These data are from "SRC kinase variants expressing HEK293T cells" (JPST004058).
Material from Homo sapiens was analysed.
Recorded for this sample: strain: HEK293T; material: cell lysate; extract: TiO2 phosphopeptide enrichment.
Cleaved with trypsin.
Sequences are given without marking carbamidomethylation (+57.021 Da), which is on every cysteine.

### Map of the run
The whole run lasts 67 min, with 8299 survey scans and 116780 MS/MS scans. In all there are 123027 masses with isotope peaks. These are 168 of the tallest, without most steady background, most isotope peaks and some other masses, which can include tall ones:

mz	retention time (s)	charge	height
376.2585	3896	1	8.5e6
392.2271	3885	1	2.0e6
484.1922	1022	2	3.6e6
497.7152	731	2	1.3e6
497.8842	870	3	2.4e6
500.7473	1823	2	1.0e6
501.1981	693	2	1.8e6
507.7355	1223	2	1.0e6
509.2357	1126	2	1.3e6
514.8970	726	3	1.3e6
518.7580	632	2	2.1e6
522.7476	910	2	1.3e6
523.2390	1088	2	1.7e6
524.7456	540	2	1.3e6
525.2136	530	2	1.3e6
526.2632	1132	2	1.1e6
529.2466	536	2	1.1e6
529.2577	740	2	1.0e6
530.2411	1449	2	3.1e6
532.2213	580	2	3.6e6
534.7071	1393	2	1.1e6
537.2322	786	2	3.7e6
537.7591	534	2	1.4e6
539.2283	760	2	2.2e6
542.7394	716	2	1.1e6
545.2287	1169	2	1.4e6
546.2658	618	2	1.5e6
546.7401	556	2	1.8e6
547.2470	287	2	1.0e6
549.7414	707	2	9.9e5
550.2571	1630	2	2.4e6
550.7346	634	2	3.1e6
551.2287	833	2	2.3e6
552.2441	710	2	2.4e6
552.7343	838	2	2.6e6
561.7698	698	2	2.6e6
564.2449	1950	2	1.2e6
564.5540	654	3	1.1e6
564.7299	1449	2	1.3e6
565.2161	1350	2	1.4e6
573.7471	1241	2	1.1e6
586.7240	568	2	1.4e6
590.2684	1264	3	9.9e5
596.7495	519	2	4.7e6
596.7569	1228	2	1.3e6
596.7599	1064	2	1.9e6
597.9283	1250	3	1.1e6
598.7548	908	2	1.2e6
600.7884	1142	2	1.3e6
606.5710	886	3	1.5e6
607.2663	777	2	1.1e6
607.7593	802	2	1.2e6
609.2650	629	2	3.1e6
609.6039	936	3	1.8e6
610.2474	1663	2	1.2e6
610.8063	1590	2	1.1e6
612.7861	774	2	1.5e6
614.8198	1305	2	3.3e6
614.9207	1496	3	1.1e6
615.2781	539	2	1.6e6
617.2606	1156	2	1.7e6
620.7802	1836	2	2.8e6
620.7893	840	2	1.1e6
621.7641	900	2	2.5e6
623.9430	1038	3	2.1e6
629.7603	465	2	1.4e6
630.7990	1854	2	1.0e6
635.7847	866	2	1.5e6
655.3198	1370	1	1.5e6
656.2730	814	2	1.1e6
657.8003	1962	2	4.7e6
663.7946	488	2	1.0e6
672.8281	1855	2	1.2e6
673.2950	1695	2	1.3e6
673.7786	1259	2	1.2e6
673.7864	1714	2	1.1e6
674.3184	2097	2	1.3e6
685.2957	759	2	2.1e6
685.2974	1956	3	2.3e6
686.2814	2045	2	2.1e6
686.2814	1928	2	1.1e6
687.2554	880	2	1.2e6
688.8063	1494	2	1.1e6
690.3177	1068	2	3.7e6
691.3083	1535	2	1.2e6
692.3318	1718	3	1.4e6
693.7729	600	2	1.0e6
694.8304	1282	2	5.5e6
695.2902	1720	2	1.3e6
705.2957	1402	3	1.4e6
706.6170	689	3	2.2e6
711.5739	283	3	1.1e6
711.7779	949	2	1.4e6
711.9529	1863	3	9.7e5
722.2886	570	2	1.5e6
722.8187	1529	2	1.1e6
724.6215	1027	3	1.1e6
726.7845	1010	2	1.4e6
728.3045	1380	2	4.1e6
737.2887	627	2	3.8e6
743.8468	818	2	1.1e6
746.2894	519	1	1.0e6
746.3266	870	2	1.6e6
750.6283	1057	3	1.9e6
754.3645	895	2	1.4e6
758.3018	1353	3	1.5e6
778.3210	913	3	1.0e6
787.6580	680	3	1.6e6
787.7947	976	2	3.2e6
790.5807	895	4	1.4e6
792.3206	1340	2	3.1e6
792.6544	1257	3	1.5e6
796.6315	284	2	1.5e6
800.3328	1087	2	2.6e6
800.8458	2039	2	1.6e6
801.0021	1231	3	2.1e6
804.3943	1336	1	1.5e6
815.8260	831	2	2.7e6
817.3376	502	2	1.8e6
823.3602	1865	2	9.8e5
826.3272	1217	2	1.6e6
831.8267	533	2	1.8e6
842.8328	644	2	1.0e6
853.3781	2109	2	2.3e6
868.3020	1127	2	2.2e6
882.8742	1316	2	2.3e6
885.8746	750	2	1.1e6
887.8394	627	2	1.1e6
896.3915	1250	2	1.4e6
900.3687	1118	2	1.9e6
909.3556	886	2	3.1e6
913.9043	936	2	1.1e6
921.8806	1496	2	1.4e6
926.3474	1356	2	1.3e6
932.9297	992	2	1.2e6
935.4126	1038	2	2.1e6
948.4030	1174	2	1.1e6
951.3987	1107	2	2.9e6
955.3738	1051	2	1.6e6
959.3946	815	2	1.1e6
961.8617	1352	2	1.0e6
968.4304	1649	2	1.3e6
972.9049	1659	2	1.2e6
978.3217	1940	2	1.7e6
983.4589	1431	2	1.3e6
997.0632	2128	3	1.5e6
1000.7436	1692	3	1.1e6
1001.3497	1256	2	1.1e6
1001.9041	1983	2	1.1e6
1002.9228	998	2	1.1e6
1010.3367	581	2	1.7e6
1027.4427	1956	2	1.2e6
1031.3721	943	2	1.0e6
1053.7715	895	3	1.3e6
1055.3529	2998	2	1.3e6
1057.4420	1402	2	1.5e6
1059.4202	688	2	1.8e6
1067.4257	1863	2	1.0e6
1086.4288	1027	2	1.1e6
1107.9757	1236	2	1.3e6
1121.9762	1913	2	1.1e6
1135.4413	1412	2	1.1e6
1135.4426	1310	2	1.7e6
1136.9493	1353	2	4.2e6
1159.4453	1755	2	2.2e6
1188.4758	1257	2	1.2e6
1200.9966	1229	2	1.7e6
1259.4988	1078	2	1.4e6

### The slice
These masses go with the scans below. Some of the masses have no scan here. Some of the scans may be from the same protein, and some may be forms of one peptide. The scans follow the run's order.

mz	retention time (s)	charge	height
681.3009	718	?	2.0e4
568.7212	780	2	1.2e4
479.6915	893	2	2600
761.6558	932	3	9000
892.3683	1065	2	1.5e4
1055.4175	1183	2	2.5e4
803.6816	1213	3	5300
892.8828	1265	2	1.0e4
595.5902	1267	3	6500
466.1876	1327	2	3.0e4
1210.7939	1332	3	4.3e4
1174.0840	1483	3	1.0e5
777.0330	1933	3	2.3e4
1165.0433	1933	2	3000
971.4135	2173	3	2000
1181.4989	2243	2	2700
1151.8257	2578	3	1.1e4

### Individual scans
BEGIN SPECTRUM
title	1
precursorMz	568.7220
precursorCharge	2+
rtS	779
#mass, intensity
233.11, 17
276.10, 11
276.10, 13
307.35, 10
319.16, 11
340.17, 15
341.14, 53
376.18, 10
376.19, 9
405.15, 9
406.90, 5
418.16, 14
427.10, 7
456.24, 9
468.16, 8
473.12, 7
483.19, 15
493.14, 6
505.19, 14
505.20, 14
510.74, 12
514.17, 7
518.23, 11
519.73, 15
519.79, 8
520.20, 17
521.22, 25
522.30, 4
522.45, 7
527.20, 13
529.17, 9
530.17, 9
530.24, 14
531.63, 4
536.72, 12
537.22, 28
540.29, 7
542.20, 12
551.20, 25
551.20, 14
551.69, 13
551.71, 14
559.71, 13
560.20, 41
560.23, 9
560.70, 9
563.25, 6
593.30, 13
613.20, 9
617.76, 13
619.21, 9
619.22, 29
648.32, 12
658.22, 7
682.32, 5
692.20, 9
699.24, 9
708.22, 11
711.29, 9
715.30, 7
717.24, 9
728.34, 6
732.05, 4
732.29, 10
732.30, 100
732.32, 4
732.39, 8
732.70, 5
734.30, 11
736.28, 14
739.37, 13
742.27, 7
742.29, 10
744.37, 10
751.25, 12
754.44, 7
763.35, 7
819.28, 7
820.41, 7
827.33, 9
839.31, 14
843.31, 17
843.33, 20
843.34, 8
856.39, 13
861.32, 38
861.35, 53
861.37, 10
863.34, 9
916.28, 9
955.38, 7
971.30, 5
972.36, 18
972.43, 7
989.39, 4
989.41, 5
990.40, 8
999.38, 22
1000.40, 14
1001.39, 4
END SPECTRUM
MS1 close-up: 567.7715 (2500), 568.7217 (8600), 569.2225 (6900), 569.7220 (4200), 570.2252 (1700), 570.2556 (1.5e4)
Candidate peptides:
  M[Oxidation]QELY[Phospho]GDGK 99%
Ions assigned: 732.30 = y6, 861.35 = y7, 560.20 = p-NH3^2, 619.22 = y5, 843.33 = y7-H2O, 972.36 = y8-NH3, 276.10 = b2, 559.71 = p-H2O^2, 319.16 = y3, 518.23 = b4, 376.18 = y4, 405.15 = b3, 529.17 = int(LY[Phospho]GD), 916.28 = b7-NH3, 989.41 = y8

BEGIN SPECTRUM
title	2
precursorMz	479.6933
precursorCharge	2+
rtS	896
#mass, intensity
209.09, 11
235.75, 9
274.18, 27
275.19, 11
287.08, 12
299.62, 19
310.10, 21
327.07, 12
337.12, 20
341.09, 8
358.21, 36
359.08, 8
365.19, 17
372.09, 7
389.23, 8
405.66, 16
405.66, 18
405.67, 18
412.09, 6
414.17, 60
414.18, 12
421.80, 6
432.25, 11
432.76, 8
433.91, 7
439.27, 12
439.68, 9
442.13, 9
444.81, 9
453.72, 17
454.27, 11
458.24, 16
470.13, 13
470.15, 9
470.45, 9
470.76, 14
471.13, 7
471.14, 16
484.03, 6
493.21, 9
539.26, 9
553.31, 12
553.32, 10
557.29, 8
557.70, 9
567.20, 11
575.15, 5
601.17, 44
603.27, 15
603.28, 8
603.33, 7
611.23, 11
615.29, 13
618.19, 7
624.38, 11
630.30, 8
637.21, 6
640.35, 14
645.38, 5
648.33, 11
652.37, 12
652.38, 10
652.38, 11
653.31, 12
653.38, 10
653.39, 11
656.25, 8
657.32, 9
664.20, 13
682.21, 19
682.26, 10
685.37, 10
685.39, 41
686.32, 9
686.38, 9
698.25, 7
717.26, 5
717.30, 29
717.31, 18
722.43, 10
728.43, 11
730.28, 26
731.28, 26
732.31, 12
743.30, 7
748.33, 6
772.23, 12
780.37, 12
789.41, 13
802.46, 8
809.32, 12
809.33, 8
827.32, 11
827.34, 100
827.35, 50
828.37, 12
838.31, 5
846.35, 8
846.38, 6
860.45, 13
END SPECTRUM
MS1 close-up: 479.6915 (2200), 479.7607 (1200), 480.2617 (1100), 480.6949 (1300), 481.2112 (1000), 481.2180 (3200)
Candidate peptides:
  MPY[Phospho]EPNK 80%
Ions assigned: 827.34 = y6, 414.17 = y6^2, 601.17 = b4, 358.21 = y3, 730.28 = y5, 405.66 = y6-NH3^2, 470.13 = int(PY[Phospho]E), 809.32 = y6-H2O

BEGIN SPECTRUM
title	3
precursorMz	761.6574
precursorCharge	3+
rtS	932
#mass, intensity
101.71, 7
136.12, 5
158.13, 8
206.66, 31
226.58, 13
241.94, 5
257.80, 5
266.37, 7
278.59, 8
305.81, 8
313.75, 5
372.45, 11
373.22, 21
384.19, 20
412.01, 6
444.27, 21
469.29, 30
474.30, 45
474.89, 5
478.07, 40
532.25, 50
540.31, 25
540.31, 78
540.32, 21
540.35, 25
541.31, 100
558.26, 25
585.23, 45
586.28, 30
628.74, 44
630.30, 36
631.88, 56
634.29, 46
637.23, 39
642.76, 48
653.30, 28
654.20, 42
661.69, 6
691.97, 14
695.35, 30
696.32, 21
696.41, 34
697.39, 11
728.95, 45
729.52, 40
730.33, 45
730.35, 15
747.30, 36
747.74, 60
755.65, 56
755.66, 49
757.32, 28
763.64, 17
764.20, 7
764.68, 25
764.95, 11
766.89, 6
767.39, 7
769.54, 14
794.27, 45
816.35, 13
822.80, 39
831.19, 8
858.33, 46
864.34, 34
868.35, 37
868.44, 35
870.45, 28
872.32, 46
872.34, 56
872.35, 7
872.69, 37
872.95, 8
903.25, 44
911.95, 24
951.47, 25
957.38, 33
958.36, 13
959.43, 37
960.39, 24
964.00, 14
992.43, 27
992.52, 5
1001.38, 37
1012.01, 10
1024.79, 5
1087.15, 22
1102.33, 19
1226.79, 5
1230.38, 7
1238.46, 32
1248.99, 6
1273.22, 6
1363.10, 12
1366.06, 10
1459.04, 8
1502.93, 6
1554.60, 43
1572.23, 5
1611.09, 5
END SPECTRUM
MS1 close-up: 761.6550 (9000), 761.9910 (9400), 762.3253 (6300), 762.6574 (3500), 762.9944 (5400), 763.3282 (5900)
Candidate peptides:
  RQGSEHTY[Phospho]ESCGDGVPAPQK 90%
Ions assigned: 540.31 = y5, 755.65 = p-H2O^3, 872.32 = b15^2, 794.27 = b13^2, 822.80 = b14^2, 868.44 = y9, 696.41 = y7, 1238.46 = b10-NH3, 558.26 = b5

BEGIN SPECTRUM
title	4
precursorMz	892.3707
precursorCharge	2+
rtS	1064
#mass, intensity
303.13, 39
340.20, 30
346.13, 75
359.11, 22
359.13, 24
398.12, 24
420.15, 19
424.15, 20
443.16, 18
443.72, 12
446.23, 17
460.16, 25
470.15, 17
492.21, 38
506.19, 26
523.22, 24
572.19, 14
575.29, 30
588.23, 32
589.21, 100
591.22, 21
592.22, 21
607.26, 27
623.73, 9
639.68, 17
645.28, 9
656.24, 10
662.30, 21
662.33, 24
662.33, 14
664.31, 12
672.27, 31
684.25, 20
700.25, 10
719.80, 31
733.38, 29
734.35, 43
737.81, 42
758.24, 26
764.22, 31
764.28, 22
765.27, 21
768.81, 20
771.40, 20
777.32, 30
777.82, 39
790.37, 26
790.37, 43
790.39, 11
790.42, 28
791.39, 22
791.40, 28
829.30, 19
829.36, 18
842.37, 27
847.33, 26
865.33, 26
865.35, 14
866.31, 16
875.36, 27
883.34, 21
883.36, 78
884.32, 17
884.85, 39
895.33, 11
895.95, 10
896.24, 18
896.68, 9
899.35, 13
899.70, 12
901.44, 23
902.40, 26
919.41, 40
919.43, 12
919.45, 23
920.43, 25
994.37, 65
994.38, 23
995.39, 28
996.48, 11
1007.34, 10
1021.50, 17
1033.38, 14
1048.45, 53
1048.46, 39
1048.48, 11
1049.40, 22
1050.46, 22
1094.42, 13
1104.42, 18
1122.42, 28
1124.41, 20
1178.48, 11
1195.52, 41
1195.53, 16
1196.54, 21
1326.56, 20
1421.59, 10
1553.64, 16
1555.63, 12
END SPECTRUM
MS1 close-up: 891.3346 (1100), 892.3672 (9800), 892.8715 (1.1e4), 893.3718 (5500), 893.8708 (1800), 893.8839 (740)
Candidate peptides:
  TEDGGEFEEGASENNAK 99%
Ions assigned: 589.21 = b6, 883.36 = p-H2O^2, 346.13 = b3, 994.37 = b9, 1048.45 = y10, 1195.52 = y11, 919.41 = y9, 777.82 = y15^2 13C, 719.80 = y14^2, 777.32 = y15^2, 575.29 = y5, 1122.42 = b11, 790.37 = y8, 865.33 = b8, 460.16 = b5, 662.30 = y6, 768.81 = y15-NH3^2, 1104.42 = b11-H2O, 446.23 = y4, 1553.64 = y15, 1033.38 = b10-H2O, 1094.42 = a11, 1178.48 = y11-NH3, 1421.59 = y14-NH3, 645.28 = y6-NH3

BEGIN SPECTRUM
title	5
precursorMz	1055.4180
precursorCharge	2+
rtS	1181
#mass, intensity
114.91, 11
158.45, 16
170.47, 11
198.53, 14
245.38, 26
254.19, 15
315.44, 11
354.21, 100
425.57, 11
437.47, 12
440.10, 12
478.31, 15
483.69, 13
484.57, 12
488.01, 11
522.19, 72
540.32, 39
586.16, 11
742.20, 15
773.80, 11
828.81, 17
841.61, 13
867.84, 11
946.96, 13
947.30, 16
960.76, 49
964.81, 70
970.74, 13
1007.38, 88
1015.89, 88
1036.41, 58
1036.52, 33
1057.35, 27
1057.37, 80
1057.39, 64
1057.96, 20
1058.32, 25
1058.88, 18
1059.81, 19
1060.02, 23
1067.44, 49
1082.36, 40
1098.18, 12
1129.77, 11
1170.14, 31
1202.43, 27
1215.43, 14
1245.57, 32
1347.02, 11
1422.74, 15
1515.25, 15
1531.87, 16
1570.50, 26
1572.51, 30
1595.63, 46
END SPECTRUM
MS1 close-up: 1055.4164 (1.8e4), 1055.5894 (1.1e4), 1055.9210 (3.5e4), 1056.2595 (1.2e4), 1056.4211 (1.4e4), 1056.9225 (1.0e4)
Candidate peptides:
  [Gln->pyro-Glu]-QGSEHTY[Phospho]ESCGDGVPAPQK 55%
Ions assigned: 354.21 = y3-H2O, 522.19 = b5, 1082.36 = b9, 540.32 = y5, 1570.50 = b14

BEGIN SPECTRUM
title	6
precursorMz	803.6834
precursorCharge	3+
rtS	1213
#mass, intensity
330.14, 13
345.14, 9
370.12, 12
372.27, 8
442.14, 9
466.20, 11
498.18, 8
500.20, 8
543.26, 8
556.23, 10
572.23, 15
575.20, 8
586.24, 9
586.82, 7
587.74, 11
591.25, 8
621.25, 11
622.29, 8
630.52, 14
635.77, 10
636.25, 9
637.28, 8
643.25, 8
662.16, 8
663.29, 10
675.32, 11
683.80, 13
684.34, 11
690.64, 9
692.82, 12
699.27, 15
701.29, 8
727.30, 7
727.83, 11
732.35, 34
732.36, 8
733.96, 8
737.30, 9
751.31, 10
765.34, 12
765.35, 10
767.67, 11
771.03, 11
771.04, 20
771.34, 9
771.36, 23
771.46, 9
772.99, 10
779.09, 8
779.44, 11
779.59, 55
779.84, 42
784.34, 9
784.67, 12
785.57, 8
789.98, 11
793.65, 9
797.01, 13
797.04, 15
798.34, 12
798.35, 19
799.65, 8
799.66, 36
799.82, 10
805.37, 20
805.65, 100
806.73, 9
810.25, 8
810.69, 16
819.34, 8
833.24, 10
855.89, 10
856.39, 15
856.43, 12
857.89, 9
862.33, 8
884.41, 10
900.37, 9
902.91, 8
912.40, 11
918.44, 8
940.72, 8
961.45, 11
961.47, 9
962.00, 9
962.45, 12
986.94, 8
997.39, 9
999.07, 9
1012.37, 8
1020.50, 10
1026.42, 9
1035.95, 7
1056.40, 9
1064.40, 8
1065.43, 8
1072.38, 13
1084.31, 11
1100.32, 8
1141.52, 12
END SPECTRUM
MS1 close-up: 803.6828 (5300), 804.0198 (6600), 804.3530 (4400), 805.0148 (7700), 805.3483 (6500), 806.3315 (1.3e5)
Candidate peptides:
  [Gln->pyro-Glu]-QESCSPHHPQVLAQQGSGSS[Phospho]PK 50%
  [Gln->pyro-Glu]-QESCSPHHPQVLAQQGSGS[Phospho]SPK 20%
  [Gln->pyro-Glu]-QESCSPHHPQVLAQQGS[Phospho]GSSPK 20%
Ions assigned under the best match: 732.35 = y14^2, 771.36 = p-H3PO4^3 13C, 699.27 = y7, 856.39 = b15^2 13C, 683.80 = b12-NH3^2, 961.45 = y18^2, 727.83 = b13^2, 771.03 = p-H3PO4^3, 635.77 = b11^2, 855.89 = b15^2, 1026.42 = y10, 586.24 = b10^2

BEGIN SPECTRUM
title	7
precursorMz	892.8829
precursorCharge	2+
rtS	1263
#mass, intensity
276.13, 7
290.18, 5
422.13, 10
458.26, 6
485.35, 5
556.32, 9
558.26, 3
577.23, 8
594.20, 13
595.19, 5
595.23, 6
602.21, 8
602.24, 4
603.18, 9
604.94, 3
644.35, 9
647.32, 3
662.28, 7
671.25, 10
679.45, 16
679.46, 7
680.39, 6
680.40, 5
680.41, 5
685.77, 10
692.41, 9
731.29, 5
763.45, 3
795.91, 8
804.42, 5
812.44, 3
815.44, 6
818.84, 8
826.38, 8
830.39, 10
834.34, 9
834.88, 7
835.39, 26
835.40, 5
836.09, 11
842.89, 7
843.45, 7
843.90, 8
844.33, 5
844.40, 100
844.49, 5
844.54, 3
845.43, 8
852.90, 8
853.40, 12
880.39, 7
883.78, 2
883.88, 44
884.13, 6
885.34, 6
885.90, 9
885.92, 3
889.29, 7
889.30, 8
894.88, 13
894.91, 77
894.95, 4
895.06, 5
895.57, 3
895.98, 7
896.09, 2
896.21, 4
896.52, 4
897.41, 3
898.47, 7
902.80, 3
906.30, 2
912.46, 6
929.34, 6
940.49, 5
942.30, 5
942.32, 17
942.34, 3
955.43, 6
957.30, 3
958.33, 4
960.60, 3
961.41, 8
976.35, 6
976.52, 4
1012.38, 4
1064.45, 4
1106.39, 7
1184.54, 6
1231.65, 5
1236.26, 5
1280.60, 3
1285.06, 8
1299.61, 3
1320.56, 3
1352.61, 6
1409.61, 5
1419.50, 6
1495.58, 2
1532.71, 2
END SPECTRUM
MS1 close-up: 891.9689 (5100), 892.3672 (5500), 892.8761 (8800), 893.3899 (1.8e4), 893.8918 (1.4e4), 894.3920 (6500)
Candidate peptides:
  RPIQGQYPY[Phospho]PYS[Phospho]R 85%
Ions assigned: 883.88 = p-H2O^2, 942.32 = y6, 843.90 = p-H3PO4^2, 843.45 = b7, 680.39 = b6, 940.49 = b8, 844.33 = y6-H3PO4, 602.24 = y4, 1280.60 = b10, 1320.56 = y10-H3PO4

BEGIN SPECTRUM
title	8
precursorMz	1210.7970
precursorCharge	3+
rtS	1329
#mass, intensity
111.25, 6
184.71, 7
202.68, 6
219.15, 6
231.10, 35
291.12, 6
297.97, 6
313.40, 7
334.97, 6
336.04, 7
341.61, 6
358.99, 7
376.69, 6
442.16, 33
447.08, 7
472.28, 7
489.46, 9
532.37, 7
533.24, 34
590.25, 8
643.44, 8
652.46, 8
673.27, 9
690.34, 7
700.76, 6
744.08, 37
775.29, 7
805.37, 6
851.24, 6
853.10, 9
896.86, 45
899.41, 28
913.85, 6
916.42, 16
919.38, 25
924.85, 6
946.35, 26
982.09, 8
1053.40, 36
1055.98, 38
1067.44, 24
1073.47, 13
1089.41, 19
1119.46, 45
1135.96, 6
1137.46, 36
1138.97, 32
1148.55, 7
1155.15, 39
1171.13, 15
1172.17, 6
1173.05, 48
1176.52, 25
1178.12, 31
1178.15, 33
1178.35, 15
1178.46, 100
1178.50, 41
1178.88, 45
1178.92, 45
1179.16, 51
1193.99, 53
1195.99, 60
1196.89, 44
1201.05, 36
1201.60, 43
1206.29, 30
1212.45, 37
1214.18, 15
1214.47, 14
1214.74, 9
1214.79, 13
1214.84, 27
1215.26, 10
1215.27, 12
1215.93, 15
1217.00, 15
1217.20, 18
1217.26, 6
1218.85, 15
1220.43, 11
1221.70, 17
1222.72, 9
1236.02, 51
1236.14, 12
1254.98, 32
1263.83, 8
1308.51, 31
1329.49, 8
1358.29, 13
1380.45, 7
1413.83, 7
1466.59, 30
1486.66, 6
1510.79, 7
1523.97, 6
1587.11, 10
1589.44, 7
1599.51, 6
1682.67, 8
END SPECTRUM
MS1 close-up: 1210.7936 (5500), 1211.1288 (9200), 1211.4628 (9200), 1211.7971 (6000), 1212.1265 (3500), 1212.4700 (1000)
Candidate peptides:
  TEDGGEFEEGASENNAKES[Phospho]S[Phospho]PEKEAEEGCPEK 40%
  TEDGGEFEEGAS[Phospho]ENNAKESS[Phospho]PEKEAEEGCPEK 10%
  TEDGGEFEEGAS[Phospho]ENNAKES[Phospho]SPEKEAEEGCPEK 5%
Ions assigned under the best match: 1178.46 = p-H3PO4^3 13C, 1178.92 = b22-H3PO4^2, 231.10 = b2, 533.24 = y4, 442.16 = b5-H2O, 1254.98 = y21^2, 1178.12 = p-H3PO4^3, 1176.52 = y10, 919.38 = y8, 590.25 = y5

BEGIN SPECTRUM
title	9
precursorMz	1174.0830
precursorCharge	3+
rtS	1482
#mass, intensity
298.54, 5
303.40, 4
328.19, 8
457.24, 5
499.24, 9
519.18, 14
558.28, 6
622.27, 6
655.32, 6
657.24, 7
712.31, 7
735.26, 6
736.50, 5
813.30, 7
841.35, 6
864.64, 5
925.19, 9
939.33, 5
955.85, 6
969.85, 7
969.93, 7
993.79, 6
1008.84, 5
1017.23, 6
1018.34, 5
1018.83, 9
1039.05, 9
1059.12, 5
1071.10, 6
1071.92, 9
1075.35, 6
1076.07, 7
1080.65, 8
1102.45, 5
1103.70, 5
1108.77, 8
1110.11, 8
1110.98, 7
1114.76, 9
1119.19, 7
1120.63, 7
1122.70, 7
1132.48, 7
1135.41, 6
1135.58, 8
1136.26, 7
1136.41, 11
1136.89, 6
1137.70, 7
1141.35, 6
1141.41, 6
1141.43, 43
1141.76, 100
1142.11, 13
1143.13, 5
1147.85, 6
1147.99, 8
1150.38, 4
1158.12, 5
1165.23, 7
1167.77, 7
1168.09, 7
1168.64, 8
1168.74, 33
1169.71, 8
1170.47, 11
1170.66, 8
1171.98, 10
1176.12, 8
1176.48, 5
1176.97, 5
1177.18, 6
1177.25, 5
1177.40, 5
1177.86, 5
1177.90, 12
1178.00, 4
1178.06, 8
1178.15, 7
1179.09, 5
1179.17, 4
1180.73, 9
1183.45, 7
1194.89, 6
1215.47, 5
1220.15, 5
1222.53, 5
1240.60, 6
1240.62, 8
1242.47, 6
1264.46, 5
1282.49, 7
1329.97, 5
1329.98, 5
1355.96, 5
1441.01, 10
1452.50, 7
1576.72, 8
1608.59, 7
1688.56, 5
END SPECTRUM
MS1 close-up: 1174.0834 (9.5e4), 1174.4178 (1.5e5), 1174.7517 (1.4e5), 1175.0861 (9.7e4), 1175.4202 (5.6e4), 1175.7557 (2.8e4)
Candidate peptides:
  VLDEEGS[Phospho]EREFDEDS[Phospho]DEKEEEEDTY[Phospho]EK 60%
Ions assigned: 1141.76 = p-H3PO4^3 13C, 1141.43 = p-H3PO4^3, 519.18 = y3, 499.24 = b9-H3PO4^2, 328.19 = b3, 1168.09 = p-H2O^3, 712.31 = b7-H3PO4, 1135.41 = b18^2, 841.35 = b8-H3PO4, 1075.35 = y16^2, 735.26 = y5, 1242.47 = y19-H3PO4^2, 457.24 = b4, 1215.47 = b20-H3PO4^2, 1008.84 = y15-H2O^2, 939.33 = b8, 1264.46 = b20^2, 1355.96 = y20^2

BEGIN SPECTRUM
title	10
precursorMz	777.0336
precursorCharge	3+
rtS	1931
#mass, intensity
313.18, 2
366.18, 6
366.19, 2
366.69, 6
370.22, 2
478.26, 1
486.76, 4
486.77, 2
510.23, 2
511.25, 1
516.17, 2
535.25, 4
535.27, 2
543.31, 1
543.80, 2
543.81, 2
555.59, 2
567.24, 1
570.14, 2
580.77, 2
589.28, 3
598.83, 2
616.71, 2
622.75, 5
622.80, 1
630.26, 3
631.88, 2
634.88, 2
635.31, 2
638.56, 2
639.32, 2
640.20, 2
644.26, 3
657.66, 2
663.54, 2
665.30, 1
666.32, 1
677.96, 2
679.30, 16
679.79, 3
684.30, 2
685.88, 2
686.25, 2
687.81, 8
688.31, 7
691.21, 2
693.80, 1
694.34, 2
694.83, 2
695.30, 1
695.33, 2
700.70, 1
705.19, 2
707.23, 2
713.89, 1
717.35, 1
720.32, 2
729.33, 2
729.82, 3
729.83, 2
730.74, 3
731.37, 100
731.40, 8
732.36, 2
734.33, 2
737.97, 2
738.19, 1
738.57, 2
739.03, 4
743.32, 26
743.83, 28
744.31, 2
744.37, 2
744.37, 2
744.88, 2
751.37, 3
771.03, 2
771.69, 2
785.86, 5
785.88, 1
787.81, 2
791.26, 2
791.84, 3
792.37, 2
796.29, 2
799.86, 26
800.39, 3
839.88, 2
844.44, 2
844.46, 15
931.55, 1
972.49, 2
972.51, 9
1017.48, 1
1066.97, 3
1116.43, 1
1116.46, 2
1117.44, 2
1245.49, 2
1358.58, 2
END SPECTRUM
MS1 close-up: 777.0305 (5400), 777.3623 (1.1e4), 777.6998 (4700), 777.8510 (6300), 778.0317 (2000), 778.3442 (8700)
Candidate peptides:
  VVNTDHGS[Phospho]PEQLQIPVTDSGR 90%
Ions assigned: 731.37 = y7, 743.83 = b13^2 13C, 743.32 = b13^2, 799.86 = b14^2, 679.30 = b12^2, 844.46 = y8, 972.51 = y9, 366.18 = y7^2, 622.75 = b11^2, 535.25 = y5, 486.76 = y9^2, 734.33 = b13-H2O^2, 792.37 = b8-H3PO4, 1117.44 = b10 13C, 694.34 = b13-H3PO4^2, 771.03 = p-H2O^3, 313.18 = b3, 744.37 = p-H3PO4^3, 839.88 = b15-NH3^2, 511.25 = b5-H2O, 478.26 = y9-NH3^2, 666.32 = b6, 1116.43 = b10

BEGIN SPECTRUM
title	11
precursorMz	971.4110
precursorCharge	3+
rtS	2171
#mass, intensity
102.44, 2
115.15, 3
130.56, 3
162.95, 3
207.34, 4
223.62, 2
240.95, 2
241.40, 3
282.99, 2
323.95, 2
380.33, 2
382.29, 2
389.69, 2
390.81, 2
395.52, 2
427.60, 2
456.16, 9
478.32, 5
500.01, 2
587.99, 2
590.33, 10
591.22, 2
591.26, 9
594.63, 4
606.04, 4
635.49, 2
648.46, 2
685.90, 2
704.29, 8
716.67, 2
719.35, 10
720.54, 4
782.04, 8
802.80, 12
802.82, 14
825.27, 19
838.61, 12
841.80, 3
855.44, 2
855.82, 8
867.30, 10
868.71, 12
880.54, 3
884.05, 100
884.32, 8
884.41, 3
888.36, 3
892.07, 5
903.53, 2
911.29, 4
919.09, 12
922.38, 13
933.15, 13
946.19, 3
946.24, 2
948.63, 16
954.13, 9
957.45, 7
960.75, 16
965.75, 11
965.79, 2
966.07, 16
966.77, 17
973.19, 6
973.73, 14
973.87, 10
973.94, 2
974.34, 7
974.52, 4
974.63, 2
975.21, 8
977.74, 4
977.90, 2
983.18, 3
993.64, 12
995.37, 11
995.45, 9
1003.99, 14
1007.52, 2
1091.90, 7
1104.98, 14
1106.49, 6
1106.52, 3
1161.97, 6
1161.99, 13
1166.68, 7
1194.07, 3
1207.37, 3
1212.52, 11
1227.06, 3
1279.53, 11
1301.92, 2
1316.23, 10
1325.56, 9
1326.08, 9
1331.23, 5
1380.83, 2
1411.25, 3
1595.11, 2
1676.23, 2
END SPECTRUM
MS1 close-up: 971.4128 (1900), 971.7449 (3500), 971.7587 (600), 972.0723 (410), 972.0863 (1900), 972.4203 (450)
Candidate peptides:
  FDPETNSDDACTY[Phospho]HPGVPVFHDALK 60%
Ions assigned: 884.05 = y23^3, 1104.98 = y19^2, 1161.99 = y20^2, 1212.52 = y21^2, 590.33 = y11^2, 867.30 = b14^2, 1325.56 = y23^2, 704.29 = b6

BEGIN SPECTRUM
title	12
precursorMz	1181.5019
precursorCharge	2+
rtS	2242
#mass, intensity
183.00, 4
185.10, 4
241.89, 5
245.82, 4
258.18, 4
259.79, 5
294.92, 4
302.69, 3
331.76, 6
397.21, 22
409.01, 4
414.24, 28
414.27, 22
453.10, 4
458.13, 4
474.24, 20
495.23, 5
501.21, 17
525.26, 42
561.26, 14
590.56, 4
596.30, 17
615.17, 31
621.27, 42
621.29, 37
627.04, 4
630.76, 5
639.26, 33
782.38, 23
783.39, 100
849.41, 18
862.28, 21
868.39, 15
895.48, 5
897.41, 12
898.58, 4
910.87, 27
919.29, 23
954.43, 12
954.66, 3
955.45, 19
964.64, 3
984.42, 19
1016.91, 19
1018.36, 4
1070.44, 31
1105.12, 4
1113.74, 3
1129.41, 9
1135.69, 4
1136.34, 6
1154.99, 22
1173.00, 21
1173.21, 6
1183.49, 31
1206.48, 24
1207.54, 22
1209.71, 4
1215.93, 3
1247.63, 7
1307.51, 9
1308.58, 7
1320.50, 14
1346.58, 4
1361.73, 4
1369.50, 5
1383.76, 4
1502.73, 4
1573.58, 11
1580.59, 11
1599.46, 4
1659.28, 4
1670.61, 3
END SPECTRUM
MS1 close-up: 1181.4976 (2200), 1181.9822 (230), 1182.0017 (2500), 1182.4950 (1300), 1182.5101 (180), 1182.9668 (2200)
Candidate peptides:
  [Gln->pyro-Glu]-QITAQAWDGTTDY[Phospho]QVEETSR 85%
Ions assigned: 525.26 = b5, 621.29 = y5, 910.87 = y15-NH3^2, 1206.48 = y9, 782.38 = b7, 397.21 = b4, 1173.00 = p-NH3^2, 474.24 = y4-H2O, 596.30 = b6, 501.21 = int(QAWD), 954.43 = b9, 897.41 = b8, 1580.59 = y13, 1307.51 = y10

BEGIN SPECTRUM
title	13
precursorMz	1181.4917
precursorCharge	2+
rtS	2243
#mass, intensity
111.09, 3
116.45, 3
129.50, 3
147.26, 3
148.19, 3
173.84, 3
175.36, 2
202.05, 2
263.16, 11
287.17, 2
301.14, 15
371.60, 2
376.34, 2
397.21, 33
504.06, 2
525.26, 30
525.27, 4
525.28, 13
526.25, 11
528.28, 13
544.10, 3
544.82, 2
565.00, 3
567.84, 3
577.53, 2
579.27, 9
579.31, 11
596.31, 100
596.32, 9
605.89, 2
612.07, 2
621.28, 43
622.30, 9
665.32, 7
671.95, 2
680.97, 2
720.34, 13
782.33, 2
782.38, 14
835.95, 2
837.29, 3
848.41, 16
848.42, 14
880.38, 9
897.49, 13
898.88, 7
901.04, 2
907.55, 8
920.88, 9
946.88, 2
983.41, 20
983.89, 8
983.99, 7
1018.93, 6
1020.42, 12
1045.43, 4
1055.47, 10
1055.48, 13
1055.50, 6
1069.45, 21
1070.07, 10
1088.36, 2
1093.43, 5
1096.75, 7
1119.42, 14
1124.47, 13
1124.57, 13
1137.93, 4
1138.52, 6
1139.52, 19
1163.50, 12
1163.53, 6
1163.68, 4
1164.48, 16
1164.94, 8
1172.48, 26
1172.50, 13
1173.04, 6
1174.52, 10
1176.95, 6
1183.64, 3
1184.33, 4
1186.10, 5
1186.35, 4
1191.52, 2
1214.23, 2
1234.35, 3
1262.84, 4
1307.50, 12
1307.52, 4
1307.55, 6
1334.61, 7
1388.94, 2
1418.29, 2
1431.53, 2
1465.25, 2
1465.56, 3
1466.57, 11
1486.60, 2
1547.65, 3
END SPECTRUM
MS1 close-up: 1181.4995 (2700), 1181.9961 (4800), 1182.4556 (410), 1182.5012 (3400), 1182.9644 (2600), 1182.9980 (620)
Same precursor as scan 12 and at about the same time. The peaks in common include that scan's b4, b5, b6, b7, y5 and y10.
Candidate peptides:
  [Gln->pyro-Glu]-QITAQAWDGTTDY[Phospho]QVEETSR 65%
  [Gln->pyro-Glu]-QITAQAWDGTT[Phospho]DYQVEETSR 25%
Ions assigned under the best match: 596.31 = b6, 621.28 = y5, 397.21 = b4, 525.26 = b5, 1172.48 = p-H2O^2, 1069.45 = y18^2, 983.41 = y16^2, 1139.52 = b11-NH3, 848.41 = y7, 782.38 = b7, 720.34 = y6, 1055.47 = b10, 579.27 = b6-NH3, 880.38 = b8-NH3, 1018.93 = y17^2, 1138.52 = b11-H2O, 1307.52 = y10, 1465.56 = y12

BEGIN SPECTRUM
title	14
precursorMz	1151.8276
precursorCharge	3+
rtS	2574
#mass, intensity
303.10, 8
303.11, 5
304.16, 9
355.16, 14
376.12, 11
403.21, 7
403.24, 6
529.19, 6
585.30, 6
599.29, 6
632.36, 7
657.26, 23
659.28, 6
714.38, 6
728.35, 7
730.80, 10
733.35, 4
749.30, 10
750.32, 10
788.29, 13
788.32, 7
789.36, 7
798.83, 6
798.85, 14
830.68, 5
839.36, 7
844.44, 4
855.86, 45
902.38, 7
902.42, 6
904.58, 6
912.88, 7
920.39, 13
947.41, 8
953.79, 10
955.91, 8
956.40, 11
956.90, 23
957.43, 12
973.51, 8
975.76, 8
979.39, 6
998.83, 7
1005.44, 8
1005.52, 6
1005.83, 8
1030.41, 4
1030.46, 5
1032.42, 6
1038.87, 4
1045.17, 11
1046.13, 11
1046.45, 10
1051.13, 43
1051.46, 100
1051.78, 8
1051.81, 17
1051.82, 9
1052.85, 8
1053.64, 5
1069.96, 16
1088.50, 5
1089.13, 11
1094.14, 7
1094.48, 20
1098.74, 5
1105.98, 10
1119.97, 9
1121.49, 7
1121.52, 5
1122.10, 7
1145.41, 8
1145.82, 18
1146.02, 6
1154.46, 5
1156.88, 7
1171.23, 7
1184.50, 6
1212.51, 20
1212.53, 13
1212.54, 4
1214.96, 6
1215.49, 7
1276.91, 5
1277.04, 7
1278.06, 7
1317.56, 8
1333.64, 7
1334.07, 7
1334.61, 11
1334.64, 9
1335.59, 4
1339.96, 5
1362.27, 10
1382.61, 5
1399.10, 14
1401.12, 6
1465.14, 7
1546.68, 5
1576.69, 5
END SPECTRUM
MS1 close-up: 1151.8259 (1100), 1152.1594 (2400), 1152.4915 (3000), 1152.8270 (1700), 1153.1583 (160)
Candidate peptides:
  [Acetyl]-MEPEQMLEGQTQVAENPHSEY[Phospho]GLTDNVER 99%
Ions assigned: 1051.46 = y27^3 13C, 855.86 = y14^2, 1051.13 = y27^3, 657.26 = b5, 1094.48 = y28^3 13C, 1145.82 = p-H2O^3, 1399.10 = y24^2, 798.85 = y13^2, 788.29 = b6, 920.39 = y15^2, 1212.53 = y21^2, 1046.45 = b18^2, 750.32 = y12^2, 1119.97 = y19^2, 304.16 = y2, 955.91 = y16^2, 1005.44 = y17^2, 303.10 = b2, 1094.14 = y28^3, 1277.04 = y22^2, 1215.49 = b10, 529.19 = b4, 599.29 = int(PEQML), 403.24 = y3, 733.35 = y6, 1030.41 = b8

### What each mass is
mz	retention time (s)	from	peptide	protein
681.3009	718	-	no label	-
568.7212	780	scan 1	M[Oxidation]QELY[Phospho]GDGK	HTATSF1
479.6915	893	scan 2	MPY[Phospho]EPNK (uncertain)	ARID1B, if the peptide is right
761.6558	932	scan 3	RQGSEHTY[Phospho]ESCGDGVPAPQK	USP36
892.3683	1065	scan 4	TEDGGEFEEGASENNAK	HTATSF1
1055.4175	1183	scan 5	[Gln->pyro-Glu]-QGSEHTY[Phospho]ESCGDGVPAPQK (uncertain)	USP36, if the peptide is right
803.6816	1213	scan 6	[Gln->pyro-Glu]-QESCSPHHPQVLAQQGSGSS[Phospho]PK (site uncertain)	ZNF687
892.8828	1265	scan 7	RPIQGQYPY[Phospho]PYS[Phospho]R	ARID1B
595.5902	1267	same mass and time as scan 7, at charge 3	RPIQGQYPY[Phospho]PYS[Phospho]R	ARID1B
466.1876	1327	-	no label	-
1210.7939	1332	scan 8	TEDGGEFEEGASENNAKES[Phospho]S[Phospho]PEKEAEEGCPEK (only a guess)	HTATSF1, if the peptide is right
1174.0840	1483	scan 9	VLDEEGS[Phospho]EREFDEDS[Phospho]DEKEEEEDTY[Phospho]EK (uncertain)	HTATSF1, if the peptide is right
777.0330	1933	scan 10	VVNTDHGS[Phospho]PEQLQIPVTDSGR	SDE2
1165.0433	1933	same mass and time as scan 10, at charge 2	VVNTDHGS[Phospho]PEQLQIPVTDSGR	SDE2
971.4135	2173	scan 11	FDPETNSDDACTY[Phospho]HPGVPVFHDALK (uncertain)	CHORDC1, if the peptide is right
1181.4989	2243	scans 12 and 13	[Gln->pyro-Glu]-QITAQAWDGTTDY[Phospho]QVEETSR	HTATSF1
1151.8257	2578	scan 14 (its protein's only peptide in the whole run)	[Acetyl]-MEPEQMLEGQTQVAENPHSEY[Phospho]GLTDNVER	DPY30 (rests on one peptide)

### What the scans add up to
- Scans 1, 4, 12 and 13: 3 peptides of 17S U2 SnRNP complex component HTATSF1 (HTATSF1, O43719). These scans cover residues 18-26, 341-360 and 434-450 of its 755 residues. Scans 8 and 9 may belong here too.